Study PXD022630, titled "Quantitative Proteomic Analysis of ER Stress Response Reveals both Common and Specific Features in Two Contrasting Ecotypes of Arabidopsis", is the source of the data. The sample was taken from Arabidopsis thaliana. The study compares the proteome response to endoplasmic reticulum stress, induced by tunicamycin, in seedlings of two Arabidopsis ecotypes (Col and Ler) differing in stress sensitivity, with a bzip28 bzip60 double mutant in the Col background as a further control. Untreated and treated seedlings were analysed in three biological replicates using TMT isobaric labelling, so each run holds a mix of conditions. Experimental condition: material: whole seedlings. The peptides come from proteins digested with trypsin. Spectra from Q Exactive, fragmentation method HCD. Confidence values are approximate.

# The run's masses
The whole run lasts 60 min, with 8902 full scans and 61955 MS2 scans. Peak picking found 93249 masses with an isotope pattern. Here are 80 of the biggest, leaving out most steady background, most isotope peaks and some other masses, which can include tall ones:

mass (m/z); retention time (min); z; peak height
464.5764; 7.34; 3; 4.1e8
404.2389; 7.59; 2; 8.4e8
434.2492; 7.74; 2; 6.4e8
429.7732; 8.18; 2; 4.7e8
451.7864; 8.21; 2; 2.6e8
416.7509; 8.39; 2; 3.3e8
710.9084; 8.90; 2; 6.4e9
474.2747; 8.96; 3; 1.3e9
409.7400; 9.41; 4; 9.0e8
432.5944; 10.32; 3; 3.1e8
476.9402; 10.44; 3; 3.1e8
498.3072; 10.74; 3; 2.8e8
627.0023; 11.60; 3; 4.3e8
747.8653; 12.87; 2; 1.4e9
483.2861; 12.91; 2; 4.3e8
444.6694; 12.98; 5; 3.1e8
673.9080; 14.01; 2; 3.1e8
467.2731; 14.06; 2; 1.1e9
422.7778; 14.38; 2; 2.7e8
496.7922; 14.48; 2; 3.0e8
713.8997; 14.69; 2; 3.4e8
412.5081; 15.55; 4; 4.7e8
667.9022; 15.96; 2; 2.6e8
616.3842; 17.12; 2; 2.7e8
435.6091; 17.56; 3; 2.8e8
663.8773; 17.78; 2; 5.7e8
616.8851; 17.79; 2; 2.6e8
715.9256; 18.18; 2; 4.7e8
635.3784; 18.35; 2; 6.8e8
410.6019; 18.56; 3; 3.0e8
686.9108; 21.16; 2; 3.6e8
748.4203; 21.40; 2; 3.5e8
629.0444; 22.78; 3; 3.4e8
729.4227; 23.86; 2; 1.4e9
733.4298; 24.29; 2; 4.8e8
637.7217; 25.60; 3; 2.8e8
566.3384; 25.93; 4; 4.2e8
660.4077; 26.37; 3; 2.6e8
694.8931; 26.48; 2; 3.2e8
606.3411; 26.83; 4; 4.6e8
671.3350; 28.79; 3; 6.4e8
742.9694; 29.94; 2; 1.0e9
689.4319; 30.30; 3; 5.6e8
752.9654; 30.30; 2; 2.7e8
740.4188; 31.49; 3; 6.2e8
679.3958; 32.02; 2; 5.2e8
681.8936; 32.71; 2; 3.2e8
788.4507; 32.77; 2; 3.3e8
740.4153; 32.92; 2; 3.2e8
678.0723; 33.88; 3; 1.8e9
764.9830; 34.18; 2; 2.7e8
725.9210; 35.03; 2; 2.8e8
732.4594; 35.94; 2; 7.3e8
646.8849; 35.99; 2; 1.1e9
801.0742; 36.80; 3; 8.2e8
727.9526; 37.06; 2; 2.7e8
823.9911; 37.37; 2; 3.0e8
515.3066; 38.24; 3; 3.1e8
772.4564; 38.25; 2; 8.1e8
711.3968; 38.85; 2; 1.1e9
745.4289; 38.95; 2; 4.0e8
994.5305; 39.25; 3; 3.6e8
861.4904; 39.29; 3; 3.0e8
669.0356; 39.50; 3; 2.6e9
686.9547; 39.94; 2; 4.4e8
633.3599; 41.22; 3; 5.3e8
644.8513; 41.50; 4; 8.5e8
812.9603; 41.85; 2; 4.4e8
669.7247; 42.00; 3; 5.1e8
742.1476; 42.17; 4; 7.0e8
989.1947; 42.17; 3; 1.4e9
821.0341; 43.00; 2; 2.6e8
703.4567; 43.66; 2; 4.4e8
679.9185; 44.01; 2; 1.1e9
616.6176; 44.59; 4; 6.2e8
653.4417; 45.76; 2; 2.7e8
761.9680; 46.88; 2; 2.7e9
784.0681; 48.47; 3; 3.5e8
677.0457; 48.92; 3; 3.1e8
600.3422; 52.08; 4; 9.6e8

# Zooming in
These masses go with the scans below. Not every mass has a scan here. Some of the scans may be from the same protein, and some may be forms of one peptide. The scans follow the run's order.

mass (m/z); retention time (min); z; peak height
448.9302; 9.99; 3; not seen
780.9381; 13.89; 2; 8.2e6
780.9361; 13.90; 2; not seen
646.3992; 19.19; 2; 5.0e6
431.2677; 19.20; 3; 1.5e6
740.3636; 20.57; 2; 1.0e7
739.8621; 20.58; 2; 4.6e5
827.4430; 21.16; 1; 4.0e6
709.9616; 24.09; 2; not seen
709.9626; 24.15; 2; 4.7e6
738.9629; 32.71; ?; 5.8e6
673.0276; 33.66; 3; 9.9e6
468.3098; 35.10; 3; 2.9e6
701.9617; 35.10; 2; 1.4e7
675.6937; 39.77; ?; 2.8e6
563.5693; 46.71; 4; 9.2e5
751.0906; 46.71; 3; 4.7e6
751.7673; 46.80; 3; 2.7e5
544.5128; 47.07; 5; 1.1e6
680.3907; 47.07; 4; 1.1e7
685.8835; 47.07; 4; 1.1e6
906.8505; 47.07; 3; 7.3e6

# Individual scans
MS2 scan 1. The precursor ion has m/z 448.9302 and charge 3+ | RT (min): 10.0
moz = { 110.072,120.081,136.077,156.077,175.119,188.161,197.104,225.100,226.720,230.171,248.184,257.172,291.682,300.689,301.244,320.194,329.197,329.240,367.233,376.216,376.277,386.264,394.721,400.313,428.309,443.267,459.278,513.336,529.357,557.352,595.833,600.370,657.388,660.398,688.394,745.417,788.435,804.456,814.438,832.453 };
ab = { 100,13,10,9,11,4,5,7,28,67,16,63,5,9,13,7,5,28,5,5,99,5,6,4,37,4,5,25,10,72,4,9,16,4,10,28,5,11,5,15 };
Assignments: y1 = 376.277 | y2 = 513.336 | y2^2+ = 257.172 | y3 = 600.370 | y3^2+ = 300.689 | y4 = 657.388 | y4^2+ = 329.197 | y5 = 788.435 | y5^2+ = 394.721 | b1 = 329.240 | b2 = 428.309 | b3 = 557.352 | b4 = 688.394 | b5 = 745.417 | b6 = 832.453 | y3-H2O^2+ = 291.682 | y4-H2O^2+ = 320.194 | b6-H2O = 814.438 | a1 = 301.244 | a2 = 400.313 | a3 = 529.357 | a4 = 660.398 | a6 = 804.456 | int(SH-CO) = 197.104 | int(SH) = 225.100 | imm(H) = 110.072 | tag ion = 230.171
Match: (tmt)-VVEMGSHK(tmt)
Match probability: 90%
Source protein: ABC transporter B family member 26, chloroplastic (ABCB26, Q8RY46)

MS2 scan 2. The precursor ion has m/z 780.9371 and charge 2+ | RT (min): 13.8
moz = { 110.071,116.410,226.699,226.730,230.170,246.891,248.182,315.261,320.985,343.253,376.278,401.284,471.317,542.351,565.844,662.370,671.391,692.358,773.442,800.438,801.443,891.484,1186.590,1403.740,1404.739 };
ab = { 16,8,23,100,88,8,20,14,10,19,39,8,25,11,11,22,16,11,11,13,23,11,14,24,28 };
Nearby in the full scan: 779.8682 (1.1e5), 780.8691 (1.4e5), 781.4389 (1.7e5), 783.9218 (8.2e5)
Assignments: y1 = 376.278 | y5 = 662.370 | b1 = 343.253 | b2 = 471.317 | b3 = 542.351 | b4 = 671.391 | b5 = 800.438 | a1 = 315.261 | tag ion = 230.170
Match: (tmt)-LQAEEVGGGDK(tmt)
Match probability: 90%
Source protein: Magnesium protoporphyrin IX methyltransferase, chloroplastic (CHLM, Q9SW18)

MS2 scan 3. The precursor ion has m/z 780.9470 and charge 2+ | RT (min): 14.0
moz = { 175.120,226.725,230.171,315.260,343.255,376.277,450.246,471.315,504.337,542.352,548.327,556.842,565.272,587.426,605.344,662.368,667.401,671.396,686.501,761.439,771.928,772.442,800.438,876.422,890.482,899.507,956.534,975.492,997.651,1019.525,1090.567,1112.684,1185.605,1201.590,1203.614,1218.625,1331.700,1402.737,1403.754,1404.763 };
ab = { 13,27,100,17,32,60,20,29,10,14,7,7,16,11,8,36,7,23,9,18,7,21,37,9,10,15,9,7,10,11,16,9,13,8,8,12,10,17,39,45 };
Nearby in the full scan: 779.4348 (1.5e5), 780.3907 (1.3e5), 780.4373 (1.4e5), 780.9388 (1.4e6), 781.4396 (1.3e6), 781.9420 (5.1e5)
Same precursor as scan 2 and at about the same time. Shared peaks include that scan's b1, b2, b3, b4, b5, y1 and y5.
Assignments: y1 = 376.277 | y3 = 548.327 | y4 = 605.344 | y5 = 662.368 | y6 = 761.439 | y7 = 890.482 | y8 = 1019.525 | y9 = 1090.567 | y10 = 1218.625 | b1 = 343.255 | b2 = 471.315 | b3 = 542.352 | b4 = 671.396 | b5 = 800.438 | b6 = 899.507 | b7 = 956.534 | b10 = 1185.605 | y10-NH3 = 1201.590 | a1 = 315.260 | a5 = 772.442 | parent-H2O^2+ = 771.928 | tag ion = 230.171
Match: (tmt)-LQAEEVGGGDK(tmt)
Match probability: 99%
Source protein: Magnesium protoporphyrin IX methyltransferase, chloroplastic (CHLM, Q9SW18)

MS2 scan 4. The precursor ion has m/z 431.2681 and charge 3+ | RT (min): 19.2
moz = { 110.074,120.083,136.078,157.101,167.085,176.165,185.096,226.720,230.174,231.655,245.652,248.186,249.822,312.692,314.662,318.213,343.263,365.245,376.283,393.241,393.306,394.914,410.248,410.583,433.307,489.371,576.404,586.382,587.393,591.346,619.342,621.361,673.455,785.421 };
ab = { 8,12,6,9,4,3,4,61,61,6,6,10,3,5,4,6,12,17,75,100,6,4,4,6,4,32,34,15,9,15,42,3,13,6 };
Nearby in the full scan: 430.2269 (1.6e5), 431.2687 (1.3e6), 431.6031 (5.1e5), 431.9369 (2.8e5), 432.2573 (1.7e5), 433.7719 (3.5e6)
Assignments: y1 = 376.283 | y2 = 489.371 | y3 = 576.404 | y4 = 673.455 | b1 = 393.241 | b3 = 619.342 | b5-H2O = 785.421 | a1 = 365.245 | a3 = 591.346 | int(PS-CO) = 157.101 | int(PS-H2O) = 167.085 | int(PS) = 185.096 | imm(Y) = 136.078 | tag ion = 230.174
Match: (tmt)-YPEPSLK(tmt)
Match probability: 95%
Source protein: Glutathione S-transferase DHAR2 (DHAR2, Q9FRL8)

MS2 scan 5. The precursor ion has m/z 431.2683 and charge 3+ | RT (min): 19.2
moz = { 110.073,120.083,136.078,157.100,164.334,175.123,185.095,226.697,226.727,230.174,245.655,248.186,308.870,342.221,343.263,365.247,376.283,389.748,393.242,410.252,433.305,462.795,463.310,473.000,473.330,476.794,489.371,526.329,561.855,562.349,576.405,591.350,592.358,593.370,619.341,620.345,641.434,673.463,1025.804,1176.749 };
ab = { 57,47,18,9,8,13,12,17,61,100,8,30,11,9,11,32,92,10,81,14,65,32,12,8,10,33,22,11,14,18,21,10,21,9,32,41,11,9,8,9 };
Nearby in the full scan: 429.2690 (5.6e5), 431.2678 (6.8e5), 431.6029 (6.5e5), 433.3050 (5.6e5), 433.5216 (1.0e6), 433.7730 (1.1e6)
The same precursor as scan 4 and at about the same time. Shared peaks include that scan's b1, b3, y1, y2, y3 and y4.
Assignments: y1 = 376.283 | y2 = 489.371 | y3 = 576.405 | y4 = 673.463 | b1 = 393.242 | b3 = 619.341 | a1 = 365.247 | a3 = 591.350 | imm(Y) = 136.078 | tag ion = 230.174
Match: (tmt)-YPEPSLK(tmt)
Match probability: 95%
Source protein: Glutathione S-transferase DHAR2 (DHAR2, Q9FRL8)

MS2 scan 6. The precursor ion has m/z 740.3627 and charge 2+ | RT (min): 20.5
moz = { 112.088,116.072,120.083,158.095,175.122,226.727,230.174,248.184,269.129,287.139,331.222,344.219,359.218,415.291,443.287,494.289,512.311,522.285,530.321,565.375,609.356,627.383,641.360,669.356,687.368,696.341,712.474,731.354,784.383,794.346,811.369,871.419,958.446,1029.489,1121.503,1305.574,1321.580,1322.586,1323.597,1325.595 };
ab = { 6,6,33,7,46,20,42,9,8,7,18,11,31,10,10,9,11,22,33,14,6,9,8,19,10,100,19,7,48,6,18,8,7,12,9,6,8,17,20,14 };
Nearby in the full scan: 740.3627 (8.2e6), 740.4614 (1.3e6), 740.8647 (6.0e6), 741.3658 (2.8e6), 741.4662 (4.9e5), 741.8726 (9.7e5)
Assignments: y1 = 175.122 | y6 = 696.341 | y7 = 811.369 | y8 = 958.446 | y9 = 1121.503 | b1 = 359.218 | b2 = 522.285 | b3 = 669.356 | b4 = 784.383 | b5 = 871.419 | b7 = 1029.489 | y1-NH3 = 158.095 | y2-NH3 = 287.139 | y7-NH3 = 794.346 | a1 = 331.222 | a2 = 494.289 | a3 = 641.360 | parent-H2O^2+ = 731.354 | imm(R-NH3) = 112.088 | imm(F) = 120.083 | tag ion = 230.174
Match: (tmt)-EYFN(deam)STGFER
Match probability: 99%
Source protein: Magnesium protoporphyrin IX methyltransferase, chloroplastic (CHLM, Q9SW18)

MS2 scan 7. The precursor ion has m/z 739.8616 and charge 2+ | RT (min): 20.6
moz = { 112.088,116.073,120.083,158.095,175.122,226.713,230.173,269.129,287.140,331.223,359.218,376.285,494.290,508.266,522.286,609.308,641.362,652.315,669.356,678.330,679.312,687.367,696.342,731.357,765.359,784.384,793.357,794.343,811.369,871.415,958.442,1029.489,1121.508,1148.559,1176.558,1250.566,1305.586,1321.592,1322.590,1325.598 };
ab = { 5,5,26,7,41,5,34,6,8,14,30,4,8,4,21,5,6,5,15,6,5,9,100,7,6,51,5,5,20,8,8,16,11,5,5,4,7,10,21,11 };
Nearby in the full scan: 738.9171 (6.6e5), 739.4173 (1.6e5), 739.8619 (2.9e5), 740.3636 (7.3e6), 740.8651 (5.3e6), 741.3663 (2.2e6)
Relative to scan 6, the neutral mass is about 1.00 Da lighter. The peaks in common include that scan's b1, b2, b3, y1 and y6.
Assignments: y1 = 175.122 | y5 = 609.308 | y6 = 696.342 | b1 = 359.218 | b2 = 522.286 | b3 = 669.356 | y1-NH3 = 158.095 | y2-NH3 = 287.140 | y6-H2O = 678.330 | y6-NH3 = 679.312 | y7-NH3 = 793.357 | a1 = 331.223 | a2 = 494.290 | a3 = 641.362 | parent-NH3^2+ = 731.357 | imm(R-NH3) = 112.088 | imm(F) = 120.083 | tag ion = 230.173
Match: (tmt)-EYFNSTGFER
Match probability: 90%
Source protein: Magnesium protoporphyrin IX methyltransferase, chloroplastic (CHLM, Q9SW18)

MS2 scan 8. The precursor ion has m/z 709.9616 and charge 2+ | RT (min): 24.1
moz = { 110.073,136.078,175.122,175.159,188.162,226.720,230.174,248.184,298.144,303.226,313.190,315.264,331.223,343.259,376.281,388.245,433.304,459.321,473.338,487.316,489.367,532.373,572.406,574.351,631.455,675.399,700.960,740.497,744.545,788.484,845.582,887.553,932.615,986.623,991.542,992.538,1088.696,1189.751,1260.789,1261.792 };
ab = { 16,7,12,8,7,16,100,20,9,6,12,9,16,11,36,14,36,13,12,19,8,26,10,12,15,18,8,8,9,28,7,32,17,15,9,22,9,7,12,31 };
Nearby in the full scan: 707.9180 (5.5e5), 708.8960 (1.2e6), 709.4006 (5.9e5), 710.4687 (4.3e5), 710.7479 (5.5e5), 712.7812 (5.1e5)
Assignments: y1 = 376.281 | y2 = 433.304 | y3 = 532.373 | y6 = 845.582 | y7 = 932.615 | y9 = 1088.696 | b1 = 331.223 | b2 = 388.245 | b3 = 487.316 | b4 = 574.351 | b5 = 675.399 | b6 = 788.484 | b7 = 887.553 | b8 = 986.623 | a1 = 303.226 | a3 = 459.321 | parent-H2O^2+ = 700.960 | tag ion = 230.174
Match: (tmt)-TGVSTLVVGK(tmt)
Match probability: 99%
Source protein: Protein EXORDIUM-like 4 (EXL4, Q9FY71)

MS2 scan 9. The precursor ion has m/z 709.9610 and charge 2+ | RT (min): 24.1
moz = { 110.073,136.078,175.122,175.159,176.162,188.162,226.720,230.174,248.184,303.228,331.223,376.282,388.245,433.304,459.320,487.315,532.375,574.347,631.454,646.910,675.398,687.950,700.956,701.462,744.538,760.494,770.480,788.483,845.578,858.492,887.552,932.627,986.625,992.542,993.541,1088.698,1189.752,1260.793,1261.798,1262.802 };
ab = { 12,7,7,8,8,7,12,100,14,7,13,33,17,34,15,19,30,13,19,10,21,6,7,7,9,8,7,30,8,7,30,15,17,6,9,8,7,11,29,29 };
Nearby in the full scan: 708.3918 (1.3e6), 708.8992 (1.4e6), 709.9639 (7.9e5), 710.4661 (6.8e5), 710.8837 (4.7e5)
The same precursor as scan 8 and at about the same time. The peaks in common include scan 8's b6, b7, b8, y1, y2, y3, y6 and y9.
Assignments: y1 = 376.282 | y2 = 433.304 | y3 = 532.375 | y5 = 744.538 | y6 = 845.578 | y9 = 1088.698 | b1 = 331.223 | b2 = 388.245 | b3 = 487.315 | b4 = 574.347 | b5 = 675.398 | b6 = 788.483 | b7 = 887.552 | b8 = 986.625 | b6-H2O = 770.480 | a1 = 303.228 | a3 = 459.320 | a6 = 760.494 | parent-H2O^2+ = 700.956 | tag ion = 230.174 | parent-H2O^2+ M+1 = 701.462
Match: (tmt)-TGVSTLVVGK(tmt)
Match probability: 99%
Source protein: Protein EXORDIUM-like 4 (EXL4, Q9FY71)

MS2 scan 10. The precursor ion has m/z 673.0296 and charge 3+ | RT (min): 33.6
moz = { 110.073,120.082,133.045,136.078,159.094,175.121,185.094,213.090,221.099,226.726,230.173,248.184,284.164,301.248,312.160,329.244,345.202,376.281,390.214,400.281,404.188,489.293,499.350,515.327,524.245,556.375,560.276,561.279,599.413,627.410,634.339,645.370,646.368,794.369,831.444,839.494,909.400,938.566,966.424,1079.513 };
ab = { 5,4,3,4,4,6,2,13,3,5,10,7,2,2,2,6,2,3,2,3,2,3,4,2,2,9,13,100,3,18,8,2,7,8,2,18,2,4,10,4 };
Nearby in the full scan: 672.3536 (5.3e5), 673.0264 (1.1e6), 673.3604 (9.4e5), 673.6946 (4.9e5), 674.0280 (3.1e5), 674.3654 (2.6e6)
Assignments: y1 = 175.121 | y3 = 390.214 | y5 = 634.339 | y6 = 794.369 | y7 = 909.400 | y8 = 966.424 | y9 = 1079.513 | b1 = 329.244 | b2 = 400.281 | b3 = 499.350 | b4 = 556.375 | b5 = 627.410 | b7 = 839.494 | b8 = 938.566 | a1 = 301.248 | a5 = 599.413 | int(PDV) = 312.160 | imm(F) = 120.082 | imm(C(cam)) = 133.045 | tag ion = 230.173
Match: (tmt)-VAVGAPDVLGDC(cam)PFSQR
Match probability: 99%
Source protein: Glutathione S-transferase DHAR2 (DHAR2, Q9FRL8)

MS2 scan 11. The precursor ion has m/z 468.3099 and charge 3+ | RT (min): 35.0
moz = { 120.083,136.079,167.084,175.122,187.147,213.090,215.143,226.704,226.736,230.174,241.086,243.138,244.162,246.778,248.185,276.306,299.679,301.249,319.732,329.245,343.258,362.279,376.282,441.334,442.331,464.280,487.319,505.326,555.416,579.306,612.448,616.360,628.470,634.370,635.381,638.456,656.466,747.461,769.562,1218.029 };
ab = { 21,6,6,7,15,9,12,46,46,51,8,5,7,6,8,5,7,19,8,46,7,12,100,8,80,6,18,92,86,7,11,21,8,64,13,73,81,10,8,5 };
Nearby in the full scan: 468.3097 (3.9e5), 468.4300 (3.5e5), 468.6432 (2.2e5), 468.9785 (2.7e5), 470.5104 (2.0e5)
Assignments: y1 = 376.282 | y2 = 505.326 | y3 = 634.370 | y4 = 747.461 | b1 = 329.245 | b2 = 442.331 | b3 = 555.416 | b4 = 656.466 | b5 = 769.562 | y2-H2O = 487.319 | y2-H2O^2+ = 244.162 | y3-H2O = 616.360 | b4-H2O = 638.456 | a1 = 301.249 | a4 = 628.470 | int(LT-CO) = 187.147 | int(LT) = 215.143 | int(LE) = 243.138 | tag ion = 230.174 | y3 M+1 = 635.381
Match: (tmt)-VLLTLEEK(tmt)
Match probability: 99%
Source protein: Glutathione S-transferase DHAR2 (DHAR2, Q9FRL8)

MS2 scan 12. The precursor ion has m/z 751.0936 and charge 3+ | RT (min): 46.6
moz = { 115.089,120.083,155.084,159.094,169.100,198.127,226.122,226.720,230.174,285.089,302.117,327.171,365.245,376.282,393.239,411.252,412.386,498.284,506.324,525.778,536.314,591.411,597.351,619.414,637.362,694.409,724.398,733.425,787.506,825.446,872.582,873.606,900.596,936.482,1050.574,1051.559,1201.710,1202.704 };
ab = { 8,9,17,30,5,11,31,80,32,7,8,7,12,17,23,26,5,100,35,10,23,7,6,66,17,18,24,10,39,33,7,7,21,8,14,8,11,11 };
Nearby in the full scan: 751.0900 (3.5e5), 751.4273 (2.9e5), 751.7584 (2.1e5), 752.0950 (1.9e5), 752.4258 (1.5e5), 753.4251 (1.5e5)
Assignments: y1 = 376.282 | y2 = 536.314 | y3 = 637.362 | y4 = 724.398 | y5 = 825.446 | y7 = 1050.574 | y7^2+ = 525.778 | b1 = 393.239 | b2 = 506.324 | b3 = 619.414 | b5 = 787.506 | b6 = 900.596 | b8 = 1201.710 | y6-NH3 = 936.482 | a1 = 365.245 | a3 = 591.411 | int(PA) = 169.100 | int(PQ-CO) = 198.127 | int(PQ) = 226.122 | int(WD) = 302.117 | int(PQT) = 327.171 | imm(W) = 159.094 | tag ion = 230.174 | y7 M+1 = 1051.559 | b8 M+1 = 1202.704
Match: (tmt)-YLLPALWDPQTSTC(cam)K(tmt)
Match probability: 99%
Source protein: Protein EXORDIUM-like 4 (EXL4, Q9FY71)

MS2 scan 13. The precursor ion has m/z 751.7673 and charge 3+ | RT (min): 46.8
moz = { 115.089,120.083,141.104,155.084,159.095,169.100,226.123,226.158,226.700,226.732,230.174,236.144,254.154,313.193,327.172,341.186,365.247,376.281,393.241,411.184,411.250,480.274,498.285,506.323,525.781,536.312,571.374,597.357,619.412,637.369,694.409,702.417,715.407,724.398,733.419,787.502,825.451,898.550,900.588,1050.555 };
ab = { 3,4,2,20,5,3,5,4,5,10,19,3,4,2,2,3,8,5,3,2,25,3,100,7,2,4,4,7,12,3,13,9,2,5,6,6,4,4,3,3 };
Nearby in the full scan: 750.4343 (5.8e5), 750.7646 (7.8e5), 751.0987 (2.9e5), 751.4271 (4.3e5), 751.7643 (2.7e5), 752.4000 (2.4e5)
Assignments: y1 = 376.281 | y2 = 536.312 | y3 = 637.369 | y4 = 724.398 | y5 = 825.451 | y7 = 1050.555 | y7^2+ = 525.781 | b1 = 393.241 | b2 = 506.323 | b3 = 619.412 | b5 = 787.502 | b6 = 900.588 | a1 = 365.247 | int(PQT) = 327.172 | imm(W) = 159.095 | tag ion = 230.174
Match: (tmt)-YLLPALWDPQTSTC(cam)K(tmt) as its M+2 isotope
Match probability: 90%
Source protein: Protein EXORDIUM-like 4 (EXL4, Q9FY71)

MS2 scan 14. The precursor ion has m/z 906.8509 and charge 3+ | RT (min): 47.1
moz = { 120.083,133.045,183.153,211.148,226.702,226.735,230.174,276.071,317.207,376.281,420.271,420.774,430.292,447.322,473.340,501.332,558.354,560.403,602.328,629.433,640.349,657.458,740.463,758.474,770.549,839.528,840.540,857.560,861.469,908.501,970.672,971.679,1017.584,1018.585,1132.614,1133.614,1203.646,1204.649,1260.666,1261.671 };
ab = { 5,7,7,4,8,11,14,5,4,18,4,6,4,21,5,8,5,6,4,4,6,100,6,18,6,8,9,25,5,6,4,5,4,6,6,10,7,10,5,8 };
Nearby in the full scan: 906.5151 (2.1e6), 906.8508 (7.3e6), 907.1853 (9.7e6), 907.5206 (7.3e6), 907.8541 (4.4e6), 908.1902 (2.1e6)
Assignments: y1 = 376.281 | y2 = 447.322 | y3 = 560.403 | y4 = 657.458 | y5 = 770.549 | y7 = 970.672 | b1 = 317.207 | b2 = 430.292 | b3 = 501.332 | b4 = 558.354 | b6 = 758.474 | b8 = 1017.584 | b9 = 1132.614 | b10 = 1203.646 | b11 = 1260.666 | y6-NH3 = 840.540 | y6-NH3^2+ = 420.774 | b6-H2O = 740.463 | b7-H2O = 839.528 | a3 = 473.340 | int(IP-CO) = 183.153 | int(IP) = 211.148 | int(C(cam)D) = 276.071 | imm(C(cam)) = 133.045 | tag ion = 230.174 | b10 M+1 = 1204.649
Match: (tmt)-SLAGVTVC(cam)DAGC(cam)GTGLLSIPLAK(tmt)
Match probability: 99%
Source protein: Magnesium protoporphyrin IX methyltransferase, chloroplastic (CHLM, Q9SW18)

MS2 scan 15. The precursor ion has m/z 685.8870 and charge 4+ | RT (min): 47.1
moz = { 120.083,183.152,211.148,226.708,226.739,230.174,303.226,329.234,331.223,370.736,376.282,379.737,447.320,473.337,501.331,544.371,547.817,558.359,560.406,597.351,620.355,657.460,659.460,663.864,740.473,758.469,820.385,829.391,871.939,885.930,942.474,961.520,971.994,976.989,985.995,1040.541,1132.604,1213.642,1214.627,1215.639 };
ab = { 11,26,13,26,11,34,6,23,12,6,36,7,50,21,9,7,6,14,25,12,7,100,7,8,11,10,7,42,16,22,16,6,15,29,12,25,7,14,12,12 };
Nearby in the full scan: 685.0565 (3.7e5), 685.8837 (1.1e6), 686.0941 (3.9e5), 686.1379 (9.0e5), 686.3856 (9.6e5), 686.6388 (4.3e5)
Assignments: y1 = 376.282 | y2 = 447.320 | y3 = 560.406 | y4 = 657.460 | y4^2+ = 329.234 | b3 = 501.331 | b4 = 558.359 | b6 = 758.469 | a3 = 473.337 | int(IP-CO) = 183.152 | int(IP) = 211.148 | tag ion = 230.174
Match: (tmt)-SLAGVTVC(cam)DAGC(cam)GTGLLSIPLAK(tmt) plus a sodium ion in place of a proton (+21.982 Da), site not determined
Match probability: 40%
Source protein: Magnesium protoporphyrin IX methyltransferase, chloroplastic (CHLM, Q9SW18), if the peptide is right

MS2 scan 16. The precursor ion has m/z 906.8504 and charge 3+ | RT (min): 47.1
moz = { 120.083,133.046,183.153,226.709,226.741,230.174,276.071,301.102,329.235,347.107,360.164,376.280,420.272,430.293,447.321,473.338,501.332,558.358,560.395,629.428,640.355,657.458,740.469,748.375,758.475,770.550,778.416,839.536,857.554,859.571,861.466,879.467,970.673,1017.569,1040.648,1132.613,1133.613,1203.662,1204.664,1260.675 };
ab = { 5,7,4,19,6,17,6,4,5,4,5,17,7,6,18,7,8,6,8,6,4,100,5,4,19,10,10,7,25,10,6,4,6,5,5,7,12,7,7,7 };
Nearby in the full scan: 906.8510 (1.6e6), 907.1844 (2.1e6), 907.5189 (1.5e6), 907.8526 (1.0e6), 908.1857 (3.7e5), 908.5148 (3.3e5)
The same precursor as scan 14 and at about the same time. Recurring here: scan 14's b10, b11, y1, y2, y3, y4, y5 and y7.
Assignments: y1 = 376.280 | y2 = 447.321 | y3 = 560.395 | y4 = 657.458 | y4^2+ = 329.235 | y5 = 770.550 | y7 = 970.673 | b2 = 430.293 | b3 = 501.332 | b4 = 558.358 | b6 = 758.475 | b7 = 857.554 | b8 = 1017.569 | b9 = 1132.613 | b10 = 1203.662 | b11 = 1260.675 | b6-H2O = 740.469 | b7-H2O = 839.536 | a3 = 473.338 | int(C(cam)D) = 276.071 | int(C(cam)DA) = 347.107 | imm(C(cam)) = 133.046 | tag ion = 230.174 | b10 M+1 = 1204.664
Match: (tmt)-SLAGVTVC(cam)DAGC(cam)GTGLLSIPLAK(tmt)
Match probability: 98%
Source protein: Magnesium protoporphyrin IX methyltransferase, chloroplastic (CHLM, Q9SW18)

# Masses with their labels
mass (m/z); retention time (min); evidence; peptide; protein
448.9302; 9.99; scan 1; (tmt)-VVEMGSHK(tmt); ABCB26
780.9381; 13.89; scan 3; (tmt)-LQAEEVGGGDK(tmt); CHLM
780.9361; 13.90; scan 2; (tmt)-LQAEEVGGGDK(tmt); CHLM
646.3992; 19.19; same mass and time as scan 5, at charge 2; (tmt)-YPEPSLK(tmt); DHAR2
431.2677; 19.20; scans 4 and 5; (tmt)-YPEPSLK(tmt); DHAR2
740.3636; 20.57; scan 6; (tmt)-EYFN(deam)STGFER; CHLM
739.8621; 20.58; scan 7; (tmt)-EYFNSTGFER; CHLM
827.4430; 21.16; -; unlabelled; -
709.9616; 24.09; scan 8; (tmt)-TGVSTLVVGK(tmt); EXL4
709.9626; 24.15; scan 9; (tmt)-TGVSTLVVGK(tmt); EXL4
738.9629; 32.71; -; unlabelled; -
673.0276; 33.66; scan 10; (tmt)-VAVGAPDVLGDC(cam)PFSQR; DHAR2
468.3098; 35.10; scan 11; (tmt)-VLLTLEEK(tmt); DHAR2
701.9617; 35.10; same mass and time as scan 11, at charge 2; (tmt)-VLLTLEEK(tmt); DHAR2
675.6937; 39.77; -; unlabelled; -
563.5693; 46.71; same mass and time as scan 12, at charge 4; (tmt)-YLLPALWDPQTSTC(cam)K(tmt); EXL4
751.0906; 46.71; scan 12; (tmt)-YLLPALWDPQTSTC(cam)K(tmt); EXL4
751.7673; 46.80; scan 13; (tmt)-YLLPALWDPQTSTC(cam)K(tmt) as its M+2 isotope; EXL4
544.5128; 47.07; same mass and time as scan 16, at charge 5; (tmt)-SLAGVTVC(cam)DAGC(cam)GTGLLSIPLAK(tmt); CHLM
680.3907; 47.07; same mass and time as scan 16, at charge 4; (tmt)-SLAGVTVC(cam)DAGC(cam)GTGLLSIPLAK(tmt); CHLM
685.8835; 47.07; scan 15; (tmt)-SLAGVTVC(cam)DAGC(cam)GTGLLSIPLAK(tmt) with a sodium ion in place of a proton (+21.982 Da); the site is not settled (only a guess); CHLM, if the peptide is right
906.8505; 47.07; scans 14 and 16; (tmt)-SLAGVTVC(cam)DAGC(cam)GTGLLSIPLAK(tmt); CHLM

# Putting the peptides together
- Scans 2, 3, 6, 7, 14 and 16: 3 peptides of Magnesium protoporphyrin IX methyltransferase, chloroplastic (CHLM, Q9SW18). These scans cover residues 80-90, 95-104 and 142-164 of its 312 residues. Scan 15 may belong here too.
- Scans 4, 5, 10 and 11: 3 peptides of Glutathione S-transferase DHAR2 (DHAR2, Q9FRL8). These scans cover residues 9-33 and 84-90 of its 213 residues.
- Scans 8, 9, 12 and 13: 2 peptides of Protein EXORDIUM-like 4 (EXL4, Q9FY71). These scans cover residues 84-93 and 261-275 of its 278 residues.